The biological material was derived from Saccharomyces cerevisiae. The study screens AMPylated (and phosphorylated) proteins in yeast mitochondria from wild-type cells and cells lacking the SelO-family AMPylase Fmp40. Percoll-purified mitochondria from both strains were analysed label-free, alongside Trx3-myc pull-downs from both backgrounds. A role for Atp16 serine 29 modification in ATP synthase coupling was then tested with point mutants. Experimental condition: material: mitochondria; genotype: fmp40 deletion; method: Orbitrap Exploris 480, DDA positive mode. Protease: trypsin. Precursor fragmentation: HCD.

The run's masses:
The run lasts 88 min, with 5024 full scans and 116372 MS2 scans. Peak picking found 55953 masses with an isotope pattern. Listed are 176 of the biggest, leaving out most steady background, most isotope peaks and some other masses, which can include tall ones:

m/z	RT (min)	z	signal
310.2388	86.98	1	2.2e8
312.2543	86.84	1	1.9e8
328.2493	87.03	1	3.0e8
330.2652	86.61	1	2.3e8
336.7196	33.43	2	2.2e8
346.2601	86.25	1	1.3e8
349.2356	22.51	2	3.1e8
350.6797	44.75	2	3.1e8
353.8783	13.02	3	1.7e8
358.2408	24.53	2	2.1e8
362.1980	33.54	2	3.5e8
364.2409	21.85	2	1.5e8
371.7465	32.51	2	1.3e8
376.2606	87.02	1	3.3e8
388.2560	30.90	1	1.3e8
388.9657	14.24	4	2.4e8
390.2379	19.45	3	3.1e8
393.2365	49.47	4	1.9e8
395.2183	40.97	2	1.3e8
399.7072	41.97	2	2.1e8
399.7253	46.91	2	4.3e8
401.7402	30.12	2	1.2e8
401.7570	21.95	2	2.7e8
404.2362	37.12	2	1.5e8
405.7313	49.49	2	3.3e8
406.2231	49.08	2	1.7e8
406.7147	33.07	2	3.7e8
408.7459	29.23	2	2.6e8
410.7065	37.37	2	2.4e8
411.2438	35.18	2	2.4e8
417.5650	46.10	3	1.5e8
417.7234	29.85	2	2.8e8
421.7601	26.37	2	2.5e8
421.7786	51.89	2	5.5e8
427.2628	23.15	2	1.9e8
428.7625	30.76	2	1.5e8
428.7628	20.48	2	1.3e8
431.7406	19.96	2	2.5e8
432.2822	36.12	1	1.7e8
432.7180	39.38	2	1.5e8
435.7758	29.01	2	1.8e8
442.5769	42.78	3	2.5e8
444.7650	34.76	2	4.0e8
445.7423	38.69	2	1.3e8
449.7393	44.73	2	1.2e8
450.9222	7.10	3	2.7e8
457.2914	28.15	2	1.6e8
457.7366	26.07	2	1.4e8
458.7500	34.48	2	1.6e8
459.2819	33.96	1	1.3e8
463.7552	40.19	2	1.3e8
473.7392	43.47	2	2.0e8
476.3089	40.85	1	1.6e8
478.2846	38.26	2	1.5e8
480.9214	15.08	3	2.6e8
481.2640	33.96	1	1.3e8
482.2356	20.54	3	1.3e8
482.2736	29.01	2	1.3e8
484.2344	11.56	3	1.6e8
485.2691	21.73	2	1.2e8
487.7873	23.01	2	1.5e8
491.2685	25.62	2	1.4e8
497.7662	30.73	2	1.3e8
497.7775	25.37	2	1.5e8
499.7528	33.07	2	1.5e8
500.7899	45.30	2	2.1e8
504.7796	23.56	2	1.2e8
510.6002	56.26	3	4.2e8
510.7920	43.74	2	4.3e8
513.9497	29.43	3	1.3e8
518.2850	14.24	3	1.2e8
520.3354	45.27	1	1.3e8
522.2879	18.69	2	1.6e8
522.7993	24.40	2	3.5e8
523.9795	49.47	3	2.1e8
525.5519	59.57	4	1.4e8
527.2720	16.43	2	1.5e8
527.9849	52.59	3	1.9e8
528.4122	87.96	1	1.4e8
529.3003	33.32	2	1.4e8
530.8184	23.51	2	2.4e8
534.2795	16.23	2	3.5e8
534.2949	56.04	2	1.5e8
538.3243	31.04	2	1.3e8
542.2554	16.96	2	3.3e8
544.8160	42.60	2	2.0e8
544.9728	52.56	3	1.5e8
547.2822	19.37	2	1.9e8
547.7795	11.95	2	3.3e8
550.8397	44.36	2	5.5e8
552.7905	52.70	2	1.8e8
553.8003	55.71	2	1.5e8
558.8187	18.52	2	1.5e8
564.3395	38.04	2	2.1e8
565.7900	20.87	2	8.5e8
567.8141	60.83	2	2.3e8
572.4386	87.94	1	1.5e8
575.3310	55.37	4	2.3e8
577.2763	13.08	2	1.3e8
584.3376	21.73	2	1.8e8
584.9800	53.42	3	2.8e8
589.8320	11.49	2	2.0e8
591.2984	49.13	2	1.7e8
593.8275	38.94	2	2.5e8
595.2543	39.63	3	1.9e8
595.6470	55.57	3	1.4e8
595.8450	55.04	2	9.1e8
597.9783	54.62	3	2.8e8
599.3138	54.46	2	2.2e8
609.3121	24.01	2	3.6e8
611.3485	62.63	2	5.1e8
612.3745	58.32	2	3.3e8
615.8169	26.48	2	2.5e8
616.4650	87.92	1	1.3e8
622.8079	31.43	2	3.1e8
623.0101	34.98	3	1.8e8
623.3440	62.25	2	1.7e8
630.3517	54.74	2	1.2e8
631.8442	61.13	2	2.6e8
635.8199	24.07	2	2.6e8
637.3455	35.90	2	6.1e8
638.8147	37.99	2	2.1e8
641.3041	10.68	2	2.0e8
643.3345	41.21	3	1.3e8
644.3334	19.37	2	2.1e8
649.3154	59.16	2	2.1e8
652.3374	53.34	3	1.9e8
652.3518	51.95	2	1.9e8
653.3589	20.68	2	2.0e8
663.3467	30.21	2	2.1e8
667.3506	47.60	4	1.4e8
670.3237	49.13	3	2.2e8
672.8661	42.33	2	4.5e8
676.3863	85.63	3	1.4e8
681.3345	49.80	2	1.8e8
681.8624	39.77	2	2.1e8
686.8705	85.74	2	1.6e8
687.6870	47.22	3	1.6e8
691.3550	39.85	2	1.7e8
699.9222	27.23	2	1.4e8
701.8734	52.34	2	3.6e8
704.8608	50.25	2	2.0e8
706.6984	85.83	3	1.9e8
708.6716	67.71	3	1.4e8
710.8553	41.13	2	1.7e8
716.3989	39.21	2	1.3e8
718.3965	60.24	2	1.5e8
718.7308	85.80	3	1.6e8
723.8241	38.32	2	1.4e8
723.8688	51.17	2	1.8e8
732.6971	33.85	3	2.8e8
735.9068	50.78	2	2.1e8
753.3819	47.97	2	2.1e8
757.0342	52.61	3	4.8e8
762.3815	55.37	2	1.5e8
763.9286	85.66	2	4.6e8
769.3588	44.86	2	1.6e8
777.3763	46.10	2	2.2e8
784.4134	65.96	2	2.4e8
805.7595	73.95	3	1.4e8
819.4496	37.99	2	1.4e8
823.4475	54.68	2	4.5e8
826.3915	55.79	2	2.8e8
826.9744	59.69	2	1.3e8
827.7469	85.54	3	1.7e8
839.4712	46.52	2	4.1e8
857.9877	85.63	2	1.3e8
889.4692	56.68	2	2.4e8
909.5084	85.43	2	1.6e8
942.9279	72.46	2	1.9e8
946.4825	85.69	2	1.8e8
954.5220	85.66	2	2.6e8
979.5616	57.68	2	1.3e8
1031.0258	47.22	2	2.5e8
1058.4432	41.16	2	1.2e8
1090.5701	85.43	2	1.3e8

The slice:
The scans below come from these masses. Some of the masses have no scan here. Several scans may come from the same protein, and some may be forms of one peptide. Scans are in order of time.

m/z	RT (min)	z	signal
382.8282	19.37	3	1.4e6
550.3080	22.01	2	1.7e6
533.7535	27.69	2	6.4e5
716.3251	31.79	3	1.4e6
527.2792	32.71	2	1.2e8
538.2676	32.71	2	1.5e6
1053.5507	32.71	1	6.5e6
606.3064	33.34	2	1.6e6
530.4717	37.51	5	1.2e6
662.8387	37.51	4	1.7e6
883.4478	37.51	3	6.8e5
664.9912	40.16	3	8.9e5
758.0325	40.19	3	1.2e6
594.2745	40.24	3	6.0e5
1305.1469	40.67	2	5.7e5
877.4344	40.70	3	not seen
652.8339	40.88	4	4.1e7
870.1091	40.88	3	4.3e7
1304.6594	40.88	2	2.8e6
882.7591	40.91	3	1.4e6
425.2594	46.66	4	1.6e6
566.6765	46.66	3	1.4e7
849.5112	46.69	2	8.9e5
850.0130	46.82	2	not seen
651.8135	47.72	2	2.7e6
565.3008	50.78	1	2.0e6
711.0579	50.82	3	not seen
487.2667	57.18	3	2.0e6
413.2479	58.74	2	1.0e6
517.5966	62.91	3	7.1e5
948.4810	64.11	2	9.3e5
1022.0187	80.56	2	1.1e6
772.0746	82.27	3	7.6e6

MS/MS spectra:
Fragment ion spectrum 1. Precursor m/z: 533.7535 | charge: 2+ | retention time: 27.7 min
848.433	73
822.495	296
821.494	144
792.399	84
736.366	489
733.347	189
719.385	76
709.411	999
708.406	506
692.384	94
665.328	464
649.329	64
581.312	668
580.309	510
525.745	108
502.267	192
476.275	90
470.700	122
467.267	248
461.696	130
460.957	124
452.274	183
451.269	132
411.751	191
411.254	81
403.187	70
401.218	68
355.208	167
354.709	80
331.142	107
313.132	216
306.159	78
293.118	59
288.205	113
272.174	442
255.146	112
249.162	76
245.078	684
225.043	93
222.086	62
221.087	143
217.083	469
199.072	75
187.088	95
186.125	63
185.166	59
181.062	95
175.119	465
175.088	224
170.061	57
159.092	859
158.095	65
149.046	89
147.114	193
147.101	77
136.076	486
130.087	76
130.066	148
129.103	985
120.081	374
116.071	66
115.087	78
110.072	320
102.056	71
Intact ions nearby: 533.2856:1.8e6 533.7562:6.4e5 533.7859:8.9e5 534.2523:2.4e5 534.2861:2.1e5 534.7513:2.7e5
Suggested sequence: GSWAYTEPR
Estimated probability: 0.99
Protein: 2-oxoglutarate dehydrogenase, mitochondrial (KGD1, P20967)
Peaks accounted for: 175.119 -> y1; 272.174 -> y2; 401.218 -> y3; 502.267 -> y4; 665.328 -> y5; 736.366 -> y6; 331.142 -> b3; 158.095 -> y1-NH3; 255.146 -> y2-NH3; 313.132 -> b3-H2O; 102.056 -> E immonium; 136.076 -> Y immonium; 159.092 -> W immonium

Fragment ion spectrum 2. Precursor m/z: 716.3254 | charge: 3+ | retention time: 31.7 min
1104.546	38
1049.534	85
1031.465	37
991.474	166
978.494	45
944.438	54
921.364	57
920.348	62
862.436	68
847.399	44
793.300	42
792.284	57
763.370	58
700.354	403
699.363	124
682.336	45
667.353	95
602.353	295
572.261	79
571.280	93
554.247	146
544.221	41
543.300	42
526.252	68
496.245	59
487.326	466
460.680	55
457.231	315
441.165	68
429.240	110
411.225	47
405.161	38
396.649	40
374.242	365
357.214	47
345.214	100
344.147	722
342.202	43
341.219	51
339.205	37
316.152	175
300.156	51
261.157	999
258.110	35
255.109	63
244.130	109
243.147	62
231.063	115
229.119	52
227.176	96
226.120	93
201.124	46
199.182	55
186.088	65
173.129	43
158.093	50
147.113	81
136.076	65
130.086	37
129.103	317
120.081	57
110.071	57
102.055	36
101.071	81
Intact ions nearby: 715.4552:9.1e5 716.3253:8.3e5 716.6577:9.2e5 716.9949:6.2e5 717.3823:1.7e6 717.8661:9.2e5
Suggested sequence: unknown

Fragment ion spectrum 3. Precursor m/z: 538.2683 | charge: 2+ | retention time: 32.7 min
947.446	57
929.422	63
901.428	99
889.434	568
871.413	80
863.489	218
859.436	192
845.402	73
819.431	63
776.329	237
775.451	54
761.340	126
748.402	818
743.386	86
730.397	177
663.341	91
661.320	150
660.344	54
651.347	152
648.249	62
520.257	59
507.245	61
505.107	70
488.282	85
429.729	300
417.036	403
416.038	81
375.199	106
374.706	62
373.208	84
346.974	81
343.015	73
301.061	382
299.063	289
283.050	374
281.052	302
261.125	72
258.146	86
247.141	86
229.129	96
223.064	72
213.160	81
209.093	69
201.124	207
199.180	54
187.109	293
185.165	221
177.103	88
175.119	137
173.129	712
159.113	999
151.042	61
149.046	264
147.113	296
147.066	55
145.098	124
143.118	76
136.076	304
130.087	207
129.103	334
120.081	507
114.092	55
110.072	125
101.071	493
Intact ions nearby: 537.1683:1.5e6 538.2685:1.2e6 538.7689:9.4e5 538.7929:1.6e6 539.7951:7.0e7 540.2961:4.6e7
Suggested sequence: SVIDVYTEK + a sodium ion in place of a proton (+21.982 Da) (site open)
Estimated probability: 0.30
Protein: 2-oxoglutarate dehydrogenase, mitochondrial (KGD1, P20967), if the peptide is right
Peaks accounted for: 147.113 -> y1; 889.434 -> y7; 187.109 -> b2; 929.422 -> b8; 129.103 -> y1-H2O; 130.087 -> y1-NH3; 258.146 -> y2-H2O; 871.413 -> y7-H2O; 159.113 -> a2; 901.428 -> a8; 136.076 -> Y immonium

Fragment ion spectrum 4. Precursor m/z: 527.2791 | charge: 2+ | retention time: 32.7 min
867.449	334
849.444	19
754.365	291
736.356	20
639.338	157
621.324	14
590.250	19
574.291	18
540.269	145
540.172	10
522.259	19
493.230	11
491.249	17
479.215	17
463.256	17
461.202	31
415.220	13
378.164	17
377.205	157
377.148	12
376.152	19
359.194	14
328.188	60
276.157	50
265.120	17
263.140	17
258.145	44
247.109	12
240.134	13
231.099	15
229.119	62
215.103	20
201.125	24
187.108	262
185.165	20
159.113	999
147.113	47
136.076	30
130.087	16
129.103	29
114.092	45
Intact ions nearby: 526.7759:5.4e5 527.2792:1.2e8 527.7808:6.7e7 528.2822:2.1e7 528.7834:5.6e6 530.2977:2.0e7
Suggested sequence: SVIDVYTEK
Estimated probability: 0.99
Protein: 2-oxoglutarate dehydrogenase, mitochondrial (KGD1, P20967)
Peaks accounted for: 147.113 -> y1; 276.157 -> y2; 377.205 -> y3; 540.269 -> y4; 639.338 -> y5; 754.365 -> y6; 867.449 -> y7; 187.108 -> b2; 415.220 -> b4; 129.103 -> y1-H2O; 130.087 -> y1-NH3; 258.145 -> y2-H2O; 359.194 -> y3-H2O; 522.259 -> y4-H2O; 621.324 -> y5-H2O; 736.356 -> y6-H2O; 849.444 -> y7-H2O; 159.113 -> a2; 201.125 -> int(ID-CO); 215.103 -> int(DV); 229.119 -> int(ID); 231.099 -> int(TE); 247.109 -> int(YT-H2O); 263.140 -> int(VY); 265.120 -> int(YT); 328.188 -> int(VID); 479.215 -> int(DVYT); 491.249 -> int(IDVY); 493.230 -> int(VYTE); 136.076 -> Y immonium

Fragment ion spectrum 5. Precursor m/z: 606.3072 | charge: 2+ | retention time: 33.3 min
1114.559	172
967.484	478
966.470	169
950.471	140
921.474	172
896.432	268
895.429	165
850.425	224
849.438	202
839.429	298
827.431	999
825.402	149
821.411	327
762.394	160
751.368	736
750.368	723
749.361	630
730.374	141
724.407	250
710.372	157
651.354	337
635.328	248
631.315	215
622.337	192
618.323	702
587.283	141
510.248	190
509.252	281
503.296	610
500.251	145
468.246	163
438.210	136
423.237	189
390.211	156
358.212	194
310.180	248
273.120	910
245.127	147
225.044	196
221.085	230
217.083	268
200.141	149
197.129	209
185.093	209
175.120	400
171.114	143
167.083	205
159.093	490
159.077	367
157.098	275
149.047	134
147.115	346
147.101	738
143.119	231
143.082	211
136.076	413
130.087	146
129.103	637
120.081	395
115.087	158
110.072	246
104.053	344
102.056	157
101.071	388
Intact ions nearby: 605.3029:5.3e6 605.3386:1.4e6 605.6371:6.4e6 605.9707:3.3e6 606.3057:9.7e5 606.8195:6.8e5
Suggested sequence: PSFTQPLMYK
Estimated probability: 0.75
Protein: 2-oxoglutarate dehydrogenase, mitochondrial (KGD1, P20967), if the peptide is right
Peaks accounted for: 147.115 -> y1; 310.180 -> y2; 651.354 -> y5; 390.211 -> y6++; 1114.559 -> y9; 185.093 -> b2; 129.103 -> y1-H2O; 130.087 -> y1-NH3; 762.394 -> y6-NH3; 167.083 -> b2-H2O; 157.098 -> a2; 101.071 -> Q immonium; 104.053 -> M immonium; 120.081 -> F immonium; 136.076 -> Y immonium

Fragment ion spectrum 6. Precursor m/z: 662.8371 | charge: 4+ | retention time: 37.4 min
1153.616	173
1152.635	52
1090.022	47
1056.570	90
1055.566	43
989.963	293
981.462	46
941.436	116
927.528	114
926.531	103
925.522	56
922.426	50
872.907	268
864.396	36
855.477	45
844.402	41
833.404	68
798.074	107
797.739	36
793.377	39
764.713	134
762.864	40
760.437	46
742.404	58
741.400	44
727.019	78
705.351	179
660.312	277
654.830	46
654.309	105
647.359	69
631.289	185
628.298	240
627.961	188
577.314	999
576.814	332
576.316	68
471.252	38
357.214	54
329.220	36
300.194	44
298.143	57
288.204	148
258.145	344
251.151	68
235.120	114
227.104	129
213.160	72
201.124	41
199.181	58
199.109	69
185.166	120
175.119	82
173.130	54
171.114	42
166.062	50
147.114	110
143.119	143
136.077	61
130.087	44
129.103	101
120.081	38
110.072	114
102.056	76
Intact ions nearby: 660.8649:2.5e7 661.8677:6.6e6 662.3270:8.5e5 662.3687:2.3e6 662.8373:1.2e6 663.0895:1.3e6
Suggested sequence: SGLVLSLPHGYDGQGPEHSSGRLER
Estimated probability: 0.90
Protein: 2-oxoglutarate dehydrogenase, mitochondrial (KGD1, P20967)
Peaks accounted for: 175.119 -> y1; 471.252 -> y8++; 705.351 -> y13++; 762.864 -> y14++; 844.402 -> y15++; 872.907 -> y16++; 941.436 -> y17++; 627.961 -> y17+++; 989.963 -> y18++; 660.312 -> y18+++; 1090.022 -> y20++; 727.019 -> y20+++; 764.713 -> y21+++; 797.739 -> y22+++; 258.145 -> b3; 357.214 -> b4; 864.396 -> y16-NH3++; 329.220 -> a4; 300.194 -> int(VLS); 102.056 -> E immonium; 110.072 -> H immonium; 136.077 -> Y immonium; 628.298 -> y17+++ M+1

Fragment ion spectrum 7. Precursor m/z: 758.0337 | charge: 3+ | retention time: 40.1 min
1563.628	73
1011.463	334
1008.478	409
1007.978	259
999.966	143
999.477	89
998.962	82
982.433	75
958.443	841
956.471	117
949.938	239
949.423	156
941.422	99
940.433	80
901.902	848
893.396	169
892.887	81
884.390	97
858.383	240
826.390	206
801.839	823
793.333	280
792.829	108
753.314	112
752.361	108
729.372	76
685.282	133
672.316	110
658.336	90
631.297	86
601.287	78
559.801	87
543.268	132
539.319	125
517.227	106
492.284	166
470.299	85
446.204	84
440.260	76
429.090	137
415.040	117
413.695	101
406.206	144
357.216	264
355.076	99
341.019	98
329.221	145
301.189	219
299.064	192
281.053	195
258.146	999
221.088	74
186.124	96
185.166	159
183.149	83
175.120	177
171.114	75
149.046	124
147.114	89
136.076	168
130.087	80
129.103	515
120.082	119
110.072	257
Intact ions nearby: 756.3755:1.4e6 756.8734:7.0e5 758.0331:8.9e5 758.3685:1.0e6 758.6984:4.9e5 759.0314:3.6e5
Relative to scan 6, the neutral mass is about 376.24 Da lighter. Shared peaks include that scan's b3, b4 and y1. Moved by the same mass, divided by the ion's charge: that scan's y17++ to 753.314 (y14++ here), y18++ to 801.839 (y15++ here), y20++ to 901.902 (y17++ here).
Suggested sequence: SGLVLSLPHGYDGQGPEHSSGR and a sodium ion in place of a proton (+21.982 Da), position not fixed by the fragments
Estimated probability: 0.90
Protein: 2-oxoglutarate dehydrogenase, mitochondrial (KGD1, P20967)
Peaks accounted for: 175.120 -> y1; 406.206 -> y4; 543.268 -> y5; 672.316 -> y6; 826.390 -> y8; 413.695 -> y8++; 1011.463 -> y10; 753.314 -> y14++; 801.839 -> y15++; 858.383 -> y16++; 901.902 -> y17++; 958.443 -> y18++; 1007.978 -> y19++; 258.146 -> b3; 357.216 -> b4; 470.299 -> b5; 752.361 -> b15++; 792.829 -> y15-H2O++; 793.333 -> y15-NH3++; 892.887 -> y17-H2O++; 893.396 -> y17-NH3++; 949.423 -> y18-H2O++; 949.938 -> y18-NH3++; 998.962 -> y19-H2O++; 999.477 -> y19-NH3++; 539.319 -> b6-H2O; 329.221 -> a4; 171.114 -> int(GL); 110.072 -> H immonium; 136.076 -> Y immonium; 1008.478 -> y19++ M+1

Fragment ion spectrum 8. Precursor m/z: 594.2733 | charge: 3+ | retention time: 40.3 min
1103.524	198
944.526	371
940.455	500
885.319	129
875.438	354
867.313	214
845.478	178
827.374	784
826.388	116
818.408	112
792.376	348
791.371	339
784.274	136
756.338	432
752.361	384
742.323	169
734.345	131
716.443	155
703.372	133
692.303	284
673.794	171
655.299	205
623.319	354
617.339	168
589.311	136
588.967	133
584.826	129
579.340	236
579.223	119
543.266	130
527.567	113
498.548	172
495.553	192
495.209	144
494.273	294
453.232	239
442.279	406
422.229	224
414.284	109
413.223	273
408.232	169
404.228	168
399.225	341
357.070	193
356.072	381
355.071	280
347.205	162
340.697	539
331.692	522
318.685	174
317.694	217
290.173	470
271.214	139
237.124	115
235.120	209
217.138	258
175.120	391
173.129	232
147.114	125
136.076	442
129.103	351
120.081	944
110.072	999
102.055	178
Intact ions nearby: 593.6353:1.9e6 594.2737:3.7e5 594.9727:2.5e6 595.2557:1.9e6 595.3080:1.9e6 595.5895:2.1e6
Against scan 7, the neutral mass is about 491.28 Da lighter. Shared peaks include scan 7's y1, y5 and y8.
Suggested sequence: SLPHGYDGQGPEHSSGR
Estimated probability: 0.80
Protein: 2-oxoglutarate dehydrogenase, mitochondrial (KGD1, P20967), if the peptide is right
Peaks accounted for: 175.120 -> y1; 543.266 -> y5; 826.388 -> y8; 673.794 -> y13++; 742.323 -> y14++; 527.567 -> y15+++; 827.374 -> b8; 173.129 -> a2; 102.055 -> E immonium; 110.072 -> H immonium; 136.076 -> Y immonium

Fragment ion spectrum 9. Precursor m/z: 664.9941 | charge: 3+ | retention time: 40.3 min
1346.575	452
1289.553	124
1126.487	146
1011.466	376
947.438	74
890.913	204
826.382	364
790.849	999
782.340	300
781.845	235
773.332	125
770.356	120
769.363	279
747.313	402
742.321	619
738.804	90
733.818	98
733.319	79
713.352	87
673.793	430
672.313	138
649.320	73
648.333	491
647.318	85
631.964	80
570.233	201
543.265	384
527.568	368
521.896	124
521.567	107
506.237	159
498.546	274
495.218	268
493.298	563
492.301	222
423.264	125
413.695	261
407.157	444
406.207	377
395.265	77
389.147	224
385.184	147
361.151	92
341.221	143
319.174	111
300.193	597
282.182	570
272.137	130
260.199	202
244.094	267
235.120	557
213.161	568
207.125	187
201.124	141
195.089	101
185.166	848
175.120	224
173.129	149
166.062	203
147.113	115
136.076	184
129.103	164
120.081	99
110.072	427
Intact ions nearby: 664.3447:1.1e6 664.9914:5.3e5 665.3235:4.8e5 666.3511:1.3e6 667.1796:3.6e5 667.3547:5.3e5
Compared with scan 7, this peptide measures about 279.12 Da lighter. The two peak together, so the shorter may have broken off the longer in the ion source. The peaks in common include scan 7's y1, y4, y5, y6, y8, y8++ and y10.
Suggested sequence: VLSLPHGYDGQGPEHSSGR
Estimated probability: 0.99
Protein: 2-oxoglutarate dehydrogenase, mitochondrial (KGD1, P20967)
Peaks accounted for: 175.120 -> y1; 319.174 -> y3; 406.207 -> y4; 543.265 -> y5; 272.137 -> y5++; 672.313 -> y6; 769.363 -> y7; 385.184 -> y7++; 826.382 -> y8; 413.695 -> y8++; 1011.466 -> y10; 506.237 -> y10++; 1126.487 -> y11; 1289.553 -> y12; 1346.575 -> y13; 673.793 -> y13++; 742.321 -> y14++; 790.849 -> y15++; 890.913 -> y17++; 631.964 -> y18+++; 213.161 -> b2; 300.193 -> b3; 733.319 -> y14-H2O++; 781.845 -> y15-H2O++; 782.340 -> y15-NH3++; 282.182 -> b3-H2O; 395.265 -> b4-H2O; 185.166 -> a2; 173.129 -> int(LS-CO); 195.089 -> int(HG); 201.124 -> int(LS); 207.125 -> int(PH-CO); 235.120 -> int(PH); 570.233 -> int(PHGYD); 110.072 -> H immonium; 136.076 -> Y immonium; 733.818 -> y14-H2O++ M+1

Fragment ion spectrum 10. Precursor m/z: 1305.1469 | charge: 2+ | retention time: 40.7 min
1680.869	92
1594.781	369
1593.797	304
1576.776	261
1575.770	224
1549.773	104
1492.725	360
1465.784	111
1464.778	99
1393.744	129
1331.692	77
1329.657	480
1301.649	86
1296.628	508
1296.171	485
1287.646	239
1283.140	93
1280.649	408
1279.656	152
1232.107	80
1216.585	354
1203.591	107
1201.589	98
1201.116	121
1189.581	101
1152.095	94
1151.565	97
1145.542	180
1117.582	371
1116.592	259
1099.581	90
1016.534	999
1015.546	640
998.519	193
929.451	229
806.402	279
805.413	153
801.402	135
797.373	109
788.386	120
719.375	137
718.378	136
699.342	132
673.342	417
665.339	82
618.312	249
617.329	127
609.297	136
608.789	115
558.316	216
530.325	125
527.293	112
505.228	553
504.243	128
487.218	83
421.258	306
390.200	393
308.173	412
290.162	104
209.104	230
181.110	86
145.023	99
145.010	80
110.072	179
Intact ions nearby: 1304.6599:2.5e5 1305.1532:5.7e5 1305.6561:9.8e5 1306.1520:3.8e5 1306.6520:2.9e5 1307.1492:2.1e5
Suggested sequence: HAVLHDQQSEAIYTPLSTLN(deam)NEK
Estimated probability: 0.50
Protein: 2-oxoglutarate dehydrogenase, mitochondrial (KGD1, P20967), if the peptide is right
Peaks accounted for: 390.200 -> y3; 505.228 -> y4; 618.312 -> y5; 719.375 -> y6; 806.402 -> y7; 1016.534 -> y9; 1117.582 -> y10; 1280.649 -> y11; 1393.744 -> y12; 1464.778 -> y13; 1680.869 -> y15; 1151.565 -> y20++; 1201.116 -> y21++; 209.104 -> b2; 308.173 -> b3; 421.258 -> b4; 558.316 -> b5; 673.342 -> b6; 801.402 -> b7; 929.451 -> b8; 1145.542 -> b10; 1216.585 -> b11; 608.789 -> b11++; 1329.657 -> b12; 665.339 -> b12++; 1492.725 -> b13; 1593.797 -> b14; 797.373 -> b14++; 1232.107 -> b22++; 487.218 -> y4-H2O; 788.386 -> y7-H2O; 998.519 -> y9-H2O; 1099.581 -> y10-H2O; 1576.776 -> y14-NH3; 290.162 -> b3-H2O; 1575.770 -> b14-H2O; 181.110 -> a2; 530.325 -> a5; 1296.171 -> precursor-H2O++; 1296.628 -> precursor-NH3++; 110.072 -> H immonium; 1465.784 -> y13 M+1

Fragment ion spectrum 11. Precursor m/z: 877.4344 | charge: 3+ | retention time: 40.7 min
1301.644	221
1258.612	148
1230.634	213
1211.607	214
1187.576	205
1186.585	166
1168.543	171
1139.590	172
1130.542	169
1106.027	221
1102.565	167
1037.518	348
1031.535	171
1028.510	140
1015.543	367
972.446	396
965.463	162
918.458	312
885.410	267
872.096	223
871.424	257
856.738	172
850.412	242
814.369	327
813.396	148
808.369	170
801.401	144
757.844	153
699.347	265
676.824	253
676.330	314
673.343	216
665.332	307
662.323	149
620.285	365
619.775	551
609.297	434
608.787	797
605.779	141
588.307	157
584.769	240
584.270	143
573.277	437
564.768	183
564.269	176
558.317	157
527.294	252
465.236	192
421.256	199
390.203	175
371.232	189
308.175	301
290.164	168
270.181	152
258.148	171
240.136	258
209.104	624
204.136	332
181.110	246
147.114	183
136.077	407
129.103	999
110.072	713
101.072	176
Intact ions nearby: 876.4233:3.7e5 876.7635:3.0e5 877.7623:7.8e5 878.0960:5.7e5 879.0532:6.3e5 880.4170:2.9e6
Suggested sequence: HAVLHDQQSEAIYTPLSTLNNEK, carrying a sodium ion in place of a proton (+21.982 Da) at an undetermined site
Estimated probability: 0.90
Protein: 2-oxoglutarate dehydrogenase, mitochondrial (KGD1, P20967)
Peaks accounted for: 147.114 -> y1; 390.203 -> y3; 1015.543 -> y9; 1211.607 -> y21++; 209.104 -> b2; 308.175 -> b3; 421.256 -> b4; 558.317 -> b5; 673.343 -> b6; 801.401 -> b7; 465.236 -> b8++; 584.270 -> b10++; 619.775 -> b11++; 676.330 -> b12++; 757.844 -> b13++; 808.369 -> b14++; 129.103 -> y1-H2O; 258.148 -> y2-H2O; 290.164 -> b3-H2O; 181.110 -> a2; 871.424 -> precursor-H2O+++; 101.072 -> Q immonium; 110.072 -> H immonium; 136.077 -> Y immonium

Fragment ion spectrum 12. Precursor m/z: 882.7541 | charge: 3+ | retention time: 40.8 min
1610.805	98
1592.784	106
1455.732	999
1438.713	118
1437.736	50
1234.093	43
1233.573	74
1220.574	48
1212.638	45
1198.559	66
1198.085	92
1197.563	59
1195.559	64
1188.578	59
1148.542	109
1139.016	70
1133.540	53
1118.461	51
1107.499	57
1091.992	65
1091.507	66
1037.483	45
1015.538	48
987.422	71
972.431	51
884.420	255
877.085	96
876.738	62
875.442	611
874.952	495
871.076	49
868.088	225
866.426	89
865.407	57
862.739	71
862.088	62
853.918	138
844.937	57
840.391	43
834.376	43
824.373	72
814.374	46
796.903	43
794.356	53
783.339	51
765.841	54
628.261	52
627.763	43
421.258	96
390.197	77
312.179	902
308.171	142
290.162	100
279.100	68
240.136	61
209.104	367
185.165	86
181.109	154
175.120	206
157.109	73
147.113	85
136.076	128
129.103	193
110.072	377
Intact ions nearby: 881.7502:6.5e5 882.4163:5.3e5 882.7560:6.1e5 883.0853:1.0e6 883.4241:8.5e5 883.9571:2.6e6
Suggested sequence: HAVLHDQQSEAIYTPLSTLNNEK with a calcium ion in place of two protons (+37.947 Da) (unlocalised)
Estimated probability: 0.40
Protein: 2-oxoglutarate dehydrogenase, mitochondrial (KGD1, P20967), if the peptide is right
Peaks accounted for: 147.113 -> y1; 390.197 -> y3; 1015.538 -> y9; 796.903 -> y14++; 209.104 -> b2; 308.171 -> b3; 421.258 -> b4; 627.763 -> b11++; 765.841 -> b13++; 129.103 -> y1-H2O; 290.162 -> b3-H2O; 181.109 -> a2; 876.738 -> precursor-H2O+++; 877.085 -> precursor-NH3+++; 110.072 -> H immonium; 136.076 -> Y immonium; 628.261 -> b11++ M+1

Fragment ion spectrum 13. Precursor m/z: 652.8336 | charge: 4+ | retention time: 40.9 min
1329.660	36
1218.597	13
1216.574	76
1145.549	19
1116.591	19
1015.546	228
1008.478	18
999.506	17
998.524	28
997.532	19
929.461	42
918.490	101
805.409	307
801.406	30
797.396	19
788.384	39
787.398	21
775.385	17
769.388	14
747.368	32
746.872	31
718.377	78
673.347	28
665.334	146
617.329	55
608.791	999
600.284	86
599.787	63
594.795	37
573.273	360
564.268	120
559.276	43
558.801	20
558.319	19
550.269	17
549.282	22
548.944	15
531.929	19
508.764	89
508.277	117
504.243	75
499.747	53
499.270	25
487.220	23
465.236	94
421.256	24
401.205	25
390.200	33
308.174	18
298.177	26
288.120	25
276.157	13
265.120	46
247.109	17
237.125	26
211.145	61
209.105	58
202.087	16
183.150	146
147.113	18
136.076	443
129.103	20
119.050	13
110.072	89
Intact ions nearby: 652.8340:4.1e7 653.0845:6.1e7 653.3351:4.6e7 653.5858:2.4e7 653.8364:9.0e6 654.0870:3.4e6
Compared with scan 11, the neutral mass is about 21.98 Da lighter. Shared peaks include that scan's b4, b5, b6, b7, b8++, y1, y3 and y9. Moved by the same mass, divided by the ion's charge: that scan's b10++ to 573.273, b11++ to 608.791, b12++ to 665.334, b13++ to 746.872, b14++ to 797.396.
Suggested sequence: HAVLHDQQSEAIYTPLSTLNNEK
Estimated probability: 0.99
Protein: 2-oxoglutarate dehydrogenase, mitochondrial (KGD1, P20967)
Peaks accounted for: 147.113 -> y1; 276.157 -> y2; 390.200 -> y3; 504.243 -> y4; 617.329 -> y5; 718.377 -> y6; 805.409 -> y7; 918.490 -> y8; 1015.546 -> y9; 508.277 -> y9++; 1116.591 -> y10; 558.801 -> y10++; 209.105 -> b2; 308.174 -> b3; 421.256 -> b4; 558.319 -> b5; 673.347 -> b6; 801.406 -> b7; 401.205 -> b7++; 929.461 -> b8; 465.236 -> b8++; 1145.549 -> b10; 573.273 -> b10++; 1216.574 -> b11; 608.791 -> b11++; 1329.660 -> b12; 665.334 -> b12++; 746.872 -> b13++; 797.396 -> b14++; 531.929 -> b14+++; 129.103 -> y1-H2O; 487.220 -> y4-NH3; 787.398 -> y7-H2O; 788.384 -> y7-NH3; 997.532 -> y9-H2O; 998.524 -> y9-NH3; 499.270 -> y9-H2O++; 499.747 -> b9-H2O++; 599.787 -> b11-H2O++; 600.284 -> b11-NH3++; 183.150 -> int(PL-CO); 211.145 -> int(PL); 237.125 -> int(YT-CO); 247.109 -> int(YT-H2O); 265.120 -> int(YT); 288.120 -> int(SEA); 298.177 -> int(PLS); 110.072 -> H immonium; 136.076 -> Y immonium; 747.368 -> b13++ M+1

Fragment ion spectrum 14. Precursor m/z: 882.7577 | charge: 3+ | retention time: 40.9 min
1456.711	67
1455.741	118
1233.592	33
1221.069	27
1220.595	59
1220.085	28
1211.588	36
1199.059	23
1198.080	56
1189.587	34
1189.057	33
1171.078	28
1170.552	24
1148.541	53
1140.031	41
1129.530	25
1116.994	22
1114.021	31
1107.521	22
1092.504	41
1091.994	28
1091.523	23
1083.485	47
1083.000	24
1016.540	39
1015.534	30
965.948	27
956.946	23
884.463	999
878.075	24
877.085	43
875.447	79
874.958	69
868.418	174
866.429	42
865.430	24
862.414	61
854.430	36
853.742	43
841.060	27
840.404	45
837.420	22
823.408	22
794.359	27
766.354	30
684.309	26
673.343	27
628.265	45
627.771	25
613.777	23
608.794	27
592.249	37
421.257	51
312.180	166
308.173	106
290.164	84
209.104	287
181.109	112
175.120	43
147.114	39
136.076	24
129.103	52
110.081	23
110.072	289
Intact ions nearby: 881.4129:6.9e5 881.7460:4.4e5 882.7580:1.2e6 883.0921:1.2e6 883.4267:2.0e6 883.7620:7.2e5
Suggested sequence: HAVLHDQQSEAIYTPLSTLNNEK and a calcium ion in place of two protons (+37.947 Da), position not fixed by the fragments
Estimated probability: 0.40
Protein: 2-oxoglutarate dehydrogenase, mitochondrial (KGD1, P20967), if the peptide is right
Peaks accounted for: 147.114 -> y1; 209.104 -> b2; 308.173 -> b3; 421.257 -> b4; 673.343 -> b6; 592.249 -> b10++; 627.771 -> b11++; 684.309 -> b12++; 129.103 -> y1-H2O; 290.164 -> b3-H2O; 181.109 -> a2; 877.085 -> precursor-NH3+++; 110.072 -> H immonium; 136.076 -> Y immonium

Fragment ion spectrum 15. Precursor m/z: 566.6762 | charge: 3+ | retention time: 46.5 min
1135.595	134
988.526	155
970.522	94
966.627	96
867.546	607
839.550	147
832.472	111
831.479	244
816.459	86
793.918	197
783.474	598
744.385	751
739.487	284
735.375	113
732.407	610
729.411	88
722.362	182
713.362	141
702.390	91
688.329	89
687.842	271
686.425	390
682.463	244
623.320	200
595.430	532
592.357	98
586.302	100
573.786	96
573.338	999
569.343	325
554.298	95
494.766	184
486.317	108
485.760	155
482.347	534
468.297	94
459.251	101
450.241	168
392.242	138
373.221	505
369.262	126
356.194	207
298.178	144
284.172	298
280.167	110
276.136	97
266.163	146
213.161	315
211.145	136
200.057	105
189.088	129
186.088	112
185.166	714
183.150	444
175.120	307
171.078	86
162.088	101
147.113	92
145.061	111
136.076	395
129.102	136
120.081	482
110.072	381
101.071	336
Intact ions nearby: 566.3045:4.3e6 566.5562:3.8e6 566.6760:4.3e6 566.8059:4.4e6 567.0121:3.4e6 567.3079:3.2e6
Suggested sequence: RLVLLSGQVYTALHK
Estimated probability: 0.99
Protein: 2-oxoglutarate dehydrogenase, mitochondrial (KGD1, P20967)
Peaks accounted for: 147.113 -> y1; 284.172 -> y2; 468.297 -> y4; 569.343 -> y5; 732.407 -> y6; 831.479 -> y7; 369.262 -> b3; 482.347 -> b4; 595.430 -> b5; 682.463 -> b6; 739.487 -> b7; 867.546 -> b8; 129.102 -> y1-H2O; 266.163 -> y2-H2O; 839.550 -> a8; 101.071 -> Q immonium; 110.072 -> H immonium; 136.076 -> Y immonium

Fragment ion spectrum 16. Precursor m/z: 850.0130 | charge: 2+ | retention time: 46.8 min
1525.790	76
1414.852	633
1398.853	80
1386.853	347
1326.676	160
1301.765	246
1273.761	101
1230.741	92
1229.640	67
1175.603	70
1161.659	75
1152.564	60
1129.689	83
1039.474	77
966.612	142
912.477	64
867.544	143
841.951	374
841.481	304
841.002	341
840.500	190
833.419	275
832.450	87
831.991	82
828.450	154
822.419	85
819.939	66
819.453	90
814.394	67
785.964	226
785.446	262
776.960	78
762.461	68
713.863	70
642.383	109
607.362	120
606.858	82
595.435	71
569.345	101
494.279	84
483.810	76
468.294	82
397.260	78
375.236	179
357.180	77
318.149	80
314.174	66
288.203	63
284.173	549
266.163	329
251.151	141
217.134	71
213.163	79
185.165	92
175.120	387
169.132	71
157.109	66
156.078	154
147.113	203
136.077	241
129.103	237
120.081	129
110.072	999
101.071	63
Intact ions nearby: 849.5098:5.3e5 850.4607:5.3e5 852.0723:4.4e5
Suggested sequence: RLVLLSGQVYTALHK as its M+1 isotope
Estimated probability: 0.99
Protein: 2-oxoglutarate dehydrogenase, mitochondrial (KGD1, P20967)
Peaks accounted for: 147.113 -> y1; 284.173 -> y2; 397.260 -> y3; 468.294 -> y4; 569.345 -> y5; 595.435 -> b5; 867.544 -> b8; 966.612 -> b9; 483.810 -> b9++; 1129.689 -> b10; 1230.741 -> b11; 1301.765 -> b12; 1414.852 -> b13; 129.103 -> y1-H2O; 266.163 -> y2-H2O; 762.461 -> y14-H2O++; 606.858 -> b11-H2O++; 607.362 -> b11-NH3++; 642.383 -> b12-H2O++; 1386.853 -> a13; 840.500 -> precursor-H2O++; 841.002 -> precursor-NH3++; 185.165 -> int(LV-CO); 213.163 -> int(LV); 251.151 -> int(LH); 101.071 -> Q immonium; 110.072 -> H immonium; 136.077 -> Y immonium

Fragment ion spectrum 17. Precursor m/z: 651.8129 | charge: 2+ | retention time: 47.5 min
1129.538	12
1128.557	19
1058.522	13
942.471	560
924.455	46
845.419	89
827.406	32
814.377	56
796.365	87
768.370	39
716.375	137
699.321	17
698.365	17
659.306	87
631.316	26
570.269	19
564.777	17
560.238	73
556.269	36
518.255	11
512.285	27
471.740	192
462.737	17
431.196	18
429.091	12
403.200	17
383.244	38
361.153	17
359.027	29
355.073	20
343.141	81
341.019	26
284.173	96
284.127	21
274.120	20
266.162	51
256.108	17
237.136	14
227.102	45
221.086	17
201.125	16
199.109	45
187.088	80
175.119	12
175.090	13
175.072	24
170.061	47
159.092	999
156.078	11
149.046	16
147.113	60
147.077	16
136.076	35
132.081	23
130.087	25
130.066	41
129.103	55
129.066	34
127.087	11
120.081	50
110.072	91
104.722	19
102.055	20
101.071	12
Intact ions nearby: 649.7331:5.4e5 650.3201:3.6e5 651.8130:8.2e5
Suggested sequence: SSWPEGFEVHK
Estimated probability: 0.99
Protein: 2-oxoglutarate dehydrogenase, mitochondrial (KGD1, P20967)
Peaks accounted for: 147.113 -> y1; 284.173 -> y2; 383.244 -> y3; 512.285 -> y4; 716.375 -> y6; 845.419 -> y7; 942.471 -> y8; 471.740 -> y8++; 1128.557 -> y9; 564.777 -> y9++; 175.072 -> b2; 361.153 -> b3; 129.103 -> y1-H2O; 130.087 -> y1-NH3; 266.162 -> y2-H2O; 698.365 -> y6-H2O; 827.406 -> y7-H2O; 924.455 -> y8-H2O; 462.737 -> y8-H2O++; 556.269 -> y9-NH3++; 343.141 -> b3-H2O; 147.077 -> a2; 199.109 -> int(PE-CO); 227.102 -> int(PE); 237.136 -> int(VH); 256.108 -> int(SW-H2O); 274.120 -> int(SW); 284.127 -> int(PEG); 431.196 -> int(PEGF); 560.238 -> int(PEGFE); 659.306 -> int(PEGFEV); 102.055 -> E immonium; 110.072 -> H immonium; 120.081 -> F immonium; 159.092 -> W immonium

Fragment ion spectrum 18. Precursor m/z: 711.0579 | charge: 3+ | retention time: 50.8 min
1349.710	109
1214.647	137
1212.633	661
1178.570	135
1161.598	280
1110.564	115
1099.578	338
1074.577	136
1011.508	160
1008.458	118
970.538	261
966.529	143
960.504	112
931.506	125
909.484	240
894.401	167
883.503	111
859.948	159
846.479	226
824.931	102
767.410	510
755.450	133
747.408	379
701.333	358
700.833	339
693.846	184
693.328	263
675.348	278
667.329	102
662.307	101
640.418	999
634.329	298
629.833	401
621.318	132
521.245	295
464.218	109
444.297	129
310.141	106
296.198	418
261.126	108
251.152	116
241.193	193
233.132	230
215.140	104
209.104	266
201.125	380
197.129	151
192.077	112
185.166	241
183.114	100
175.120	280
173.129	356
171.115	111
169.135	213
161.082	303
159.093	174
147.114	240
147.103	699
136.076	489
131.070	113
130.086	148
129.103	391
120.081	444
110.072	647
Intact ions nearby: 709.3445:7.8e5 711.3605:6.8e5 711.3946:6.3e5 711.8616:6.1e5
Suggested sequence: LSLVANPSHLESQDPVVLGR
Estimated probability: 0.99
Protein: 2-oxoglutarate dehydrogenase, mitochondrial (KGD1, P20967)
Peaks accounted for: 175.120 -> y1; 444.297 -> y4; 640.418 -> y6; 755.450 -> y7; 883.503 -> y8; 970.538 -> y9; 1099.578 -> y10; 767.410 -> y14++; 859.948 -> y16++; 909.484 -> y17++; 201.125 -> b2; 183.114 -> b2-H2O; 296.198 -> b3-H2O; 173.129 -> a2; 110.072 -> H immonium

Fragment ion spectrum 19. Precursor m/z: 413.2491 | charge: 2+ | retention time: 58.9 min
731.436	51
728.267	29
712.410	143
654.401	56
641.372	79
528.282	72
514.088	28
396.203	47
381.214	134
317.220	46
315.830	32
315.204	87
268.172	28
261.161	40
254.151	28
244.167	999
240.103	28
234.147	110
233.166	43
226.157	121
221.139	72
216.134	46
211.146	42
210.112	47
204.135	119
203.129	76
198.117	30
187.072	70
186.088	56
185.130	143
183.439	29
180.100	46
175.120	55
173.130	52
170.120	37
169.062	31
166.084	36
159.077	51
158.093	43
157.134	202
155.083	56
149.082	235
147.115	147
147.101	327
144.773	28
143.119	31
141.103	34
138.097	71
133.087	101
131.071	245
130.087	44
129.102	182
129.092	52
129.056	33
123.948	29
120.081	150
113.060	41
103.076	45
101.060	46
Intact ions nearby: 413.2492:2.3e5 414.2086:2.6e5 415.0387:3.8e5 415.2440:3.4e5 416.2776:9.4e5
Suggested sequence: LALFFSK
Estimated probability: 0.99
Protein: 2-oxoglutarate dehydrogenase, mitochondrial (KGD1, P20967)
Peaks accounted for: 147.115 -> y1; 234.147 -> y2; 381.214 -> y3; 528.282 -> y4; 641.372 -> y5; 712.410 -> y6; 185.130 -> b2; 129.102 -> y1-H2O; 130.087 -> y1-NH3; 216.134 -> y2-H2O; 157.134 -> a2; 120.081 -> F immonium

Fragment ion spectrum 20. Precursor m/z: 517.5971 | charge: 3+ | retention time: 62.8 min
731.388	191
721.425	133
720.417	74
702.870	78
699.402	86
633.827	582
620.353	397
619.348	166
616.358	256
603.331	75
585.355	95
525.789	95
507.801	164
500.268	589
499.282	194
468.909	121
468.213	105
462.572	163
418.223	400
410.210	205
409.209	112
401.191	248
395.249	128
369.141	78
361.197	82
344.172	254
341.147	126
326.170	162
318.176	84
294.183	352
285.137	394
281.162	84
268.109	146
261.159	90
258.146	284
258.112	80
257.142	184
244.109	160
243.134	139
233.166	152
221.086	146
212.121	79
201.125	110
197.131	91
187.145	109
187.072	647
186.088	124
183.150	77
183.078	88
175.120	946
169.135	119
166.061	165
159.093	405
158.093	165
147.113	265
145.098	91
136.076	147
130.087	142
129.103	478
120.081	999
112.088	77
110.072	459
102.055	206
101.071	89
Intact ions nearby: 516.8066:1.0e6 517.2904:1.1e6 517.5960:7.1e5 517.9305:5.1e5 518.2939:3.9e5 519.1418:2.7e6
Suggested sequence: FHTDAIIDVVGWR with a sodium ion in place of a proton (+21.982 Da) (unlocalised)
Estimated probability: 0.90
Protein: 2-oxoglutarate dehydrogenase, mitochondrial (KGD1, P20967)
Peaks accounted for: 175.120 -> y1; 361.197 -> y2; 418.223 -> y3; 616.358 -> y5; 731.388 -> y6; 633.827 -> y11++; 285.137 -> b2; 468.213 -> b8++; 158.093 -> y1-NH3; 344.172 -> y2-NH3; 401.191 -> y3-NH3; 499.282 -> y4-H2O; 500.268 -> y4-NH3; 257.142 -> a2; 244.109 -> int(GW); 110.072 -> H immonium; 112.088 -> R-NH3 immonium; 120.081 -> F immonium; 159.093 -> W immonium

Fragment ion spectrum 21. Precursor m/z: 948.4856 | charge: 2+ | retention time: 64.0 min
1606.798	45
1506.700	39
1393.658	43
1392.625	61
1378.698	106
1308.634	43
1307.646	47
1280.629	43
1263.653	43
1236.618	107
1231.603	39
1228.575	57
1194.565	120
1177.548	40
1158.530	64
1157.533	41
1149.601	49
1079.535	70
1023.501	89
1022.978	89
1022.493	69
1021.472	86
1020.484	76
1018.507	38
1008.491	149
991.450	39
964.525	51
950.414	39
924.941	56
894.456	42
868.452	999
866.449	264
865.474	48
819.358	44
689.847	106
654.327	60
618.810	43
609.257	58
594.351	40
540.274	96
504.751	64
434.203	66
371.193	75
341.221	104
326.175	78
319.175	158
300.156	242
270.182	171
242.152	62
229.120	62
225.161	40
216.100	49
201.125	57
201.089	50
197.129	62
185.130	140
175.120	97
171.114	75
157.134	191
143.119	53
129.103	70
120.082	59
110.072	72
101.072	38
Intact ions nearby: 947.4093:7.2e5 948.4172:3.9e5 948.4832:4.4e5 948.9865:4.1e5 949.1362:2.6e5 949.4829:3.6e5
Suggested sequence: AIDAPIFHVNANDVEAVT
Estimated probability: 0.99
Protein: 2-oxoglutarate dehydrogenase, mitochondrial (KGD1, P20967)
Peaks accounted for: 185.130 -> b2; 300.156 -> b3; 371.193 -> b4; 865.474 -> b8; 964.525 -> b9; 1149.601 -> b11; 1263.653 -> b12; 1378.698 -> b13; 689.847 -> b13++; 1606.798 -> b15; 201.125 -> y2-H2O; 157.134 -> a2; 110.072 -> H immonium; 120.082 -> F immonium

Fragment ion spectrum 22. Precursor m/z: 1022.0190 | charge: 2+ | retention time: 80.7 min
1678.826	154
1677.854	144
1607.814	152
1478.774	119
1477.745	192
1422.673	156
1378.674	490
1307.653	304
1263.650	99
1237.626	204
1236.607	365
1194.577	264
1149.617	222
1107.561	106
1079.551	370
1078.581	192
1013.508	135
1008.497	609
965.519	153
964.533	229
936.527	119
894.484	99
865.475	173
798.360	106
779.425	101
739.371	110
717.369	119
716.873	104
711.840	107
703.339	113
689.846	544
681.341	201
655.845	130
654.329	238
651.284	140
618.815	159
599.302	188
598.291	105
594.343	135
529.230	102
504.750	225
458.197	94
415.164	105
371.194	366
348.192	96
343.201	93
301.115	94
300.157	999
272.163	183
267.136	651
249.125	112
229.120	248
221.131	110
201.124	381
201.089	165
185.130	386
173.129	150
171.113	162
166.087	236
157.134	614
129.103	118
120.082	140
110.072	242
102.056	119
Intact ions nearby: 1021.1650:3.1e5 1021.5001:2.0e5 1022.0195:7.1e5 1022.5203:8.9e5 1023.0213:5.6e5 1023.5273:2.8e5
Relative to scan 21, this peptide measures about 147.07 Da heavier. Shared peaks include scan 21's b3, b4, b8, b9, b11, b12, b13 and b13++.
Suggested sequence: AIDAPIFHVNANDVEAVTF
Estimated probability: 0.99
Protein: 2-oxoglutarate dehydrogenase, mitochondrial (KGD1, P20967)
Peaks accounted for: 166.087 -> y1; 267.136 -> y2; 185.130 -> b2; 300.157 -> b3; 371.194 -> b4; 865.475 -> b8; 964.533 -> b9; 1078.581 -> b10; 1149.617 -> b11; 1263.650 -> b12; 1378.674 -> b13; 689.846 -> b13++; 1477.745 -> b14; 739.371 -> b14++; 1677.854 -> b16; 249.125 -> y2-H2O; 348.192 -> y3-H2O; 681.341 -> b13-NH3++; 157.134 -> a2; 272.163 -> a3; 343.201 -> a4; 1013.508 -> precursor-NH3++; 171.113 -> int(AV); 173.129 -> int(VT-CO); 201.089 -> int(EA); 201.124 -> int(VT); 229.120 -> int(ID); 301.115 -> int(AND); 594.343 -> int(PIFHV); 102.056 -> E immonium; 110.072 -> H immonium; 120.082 -> F immonium

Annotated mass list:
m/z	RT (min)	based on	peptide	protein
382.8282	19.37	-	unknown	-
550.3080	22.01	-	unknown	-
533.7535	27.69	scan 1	GSWAYTEPR	KGD1
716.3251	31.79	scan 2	unknown	-
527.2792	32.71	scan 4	SVIDVYTEK	KGD1
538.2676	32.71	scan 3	SVIDVYTEK + a sodium ion in place of a proton (+21.982 Da) (site open) (only a guess)	KGD1, if the peptide is right
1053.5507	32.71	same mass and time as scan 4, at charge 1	SVIDVYTEK	KGD1
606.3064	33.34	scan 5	PSFTQPLMYK (uncertain)	KGD1, if the peptide is right
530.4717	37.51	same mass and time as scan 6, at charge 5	SGLVLSLPHGYDGQGPEHSSGRLER	KGD1
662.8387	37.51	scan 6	SGLVLSLPHGYDGQGPEHSSGRLER	KGD1
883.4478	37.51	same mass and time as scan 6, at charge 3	SGLVLSLPHGYDGQGPEHSSGRLER	KGD1
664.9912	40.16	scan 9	VLSLPHGYDGQGPEHSSGR	KGD1
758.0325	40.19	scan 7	SGLVLSLPHGYDGQGPEHSSGR and a sodium ion in place of a proton (+21.982 Da), position not fixed by the fragments	KGD1
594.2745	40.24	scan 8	SLPHGYDGQGPEHSSGR (uncertain)	KGD1, if the peptide is right
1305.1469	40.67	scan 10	HAVLHDQQSEAIYTPLSTLN(deam)NEK (uncertain)	KGD1, if the peptide is right
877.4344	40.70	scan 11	HAVLHDQQSEAIYTPLSTLNNEK + a sodium ion in place of a proton (+21.982 Da) (site open)	KGD1
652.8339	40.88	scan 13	HAVLHDQQSEAIYTPLSTLNNEK	KGD1
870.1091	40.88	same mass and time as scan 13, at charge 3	HAVLHDQQSEAIYTPLSTLNNEK	KGD1
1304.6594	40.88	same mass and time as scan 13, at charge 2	HAVLHDQQSEAIYTPLSTLNNEK	KGD1
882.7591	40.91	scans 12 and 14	HAVLHDQQSEAIYTPLSTLNNEK plus a calcium ion in place of two protons (+37.947 Da), site not determined (only a guess)	KGD1, if the peptide is right
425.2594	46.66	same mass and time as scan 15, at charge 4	RLVLLSGQVYTALHK	KGD1
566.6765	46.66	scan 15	RLVLLSGQVYTALHK	KGD1
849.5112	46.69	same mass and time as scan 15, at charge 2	RLVLLSGQVYTALHK	KGD1
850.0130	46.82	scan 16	RLVLLSGQVYTALHK as its M+1 isotope	KGD1
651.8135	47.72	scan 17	SSWPEGFEVHK	KGD1
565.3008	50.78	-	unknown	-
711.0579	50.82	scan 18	LSLVANPSHLESQDPVVLGR	KGD1
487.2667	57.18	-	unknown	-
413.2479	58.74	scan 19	LALFFSK	KGD1
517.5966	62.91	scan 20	FHTDAIIDVVGWR, carrying a sodium ion in place of a proton (+21.982 Da) at an undetermined site	KGD1
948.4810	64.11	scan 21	AIDAPIFHVNANDVEAVT	KGD1
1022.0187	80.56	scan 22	AIDAPIFHVNANDVEAVTF	KGD1
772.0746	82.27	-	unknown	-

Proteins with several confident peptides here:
- Scans 1, 4, 6, 7, 9, 11, 13, 15, 16, 17, 18, 19, 20, 21 and 22: 13 peptides of 2-oxoglutarate dehydrogenase, mitochondrial (KGD1, P20967). These scans cover residues 362-381, 462-480, 492-504, 530-538, 617-627, 682-704, 767-791, 845-851, 892-906 and 956-964 of its 1014 residues. Scans 3, 5, 8, 10, 12 and 14 may belong here too.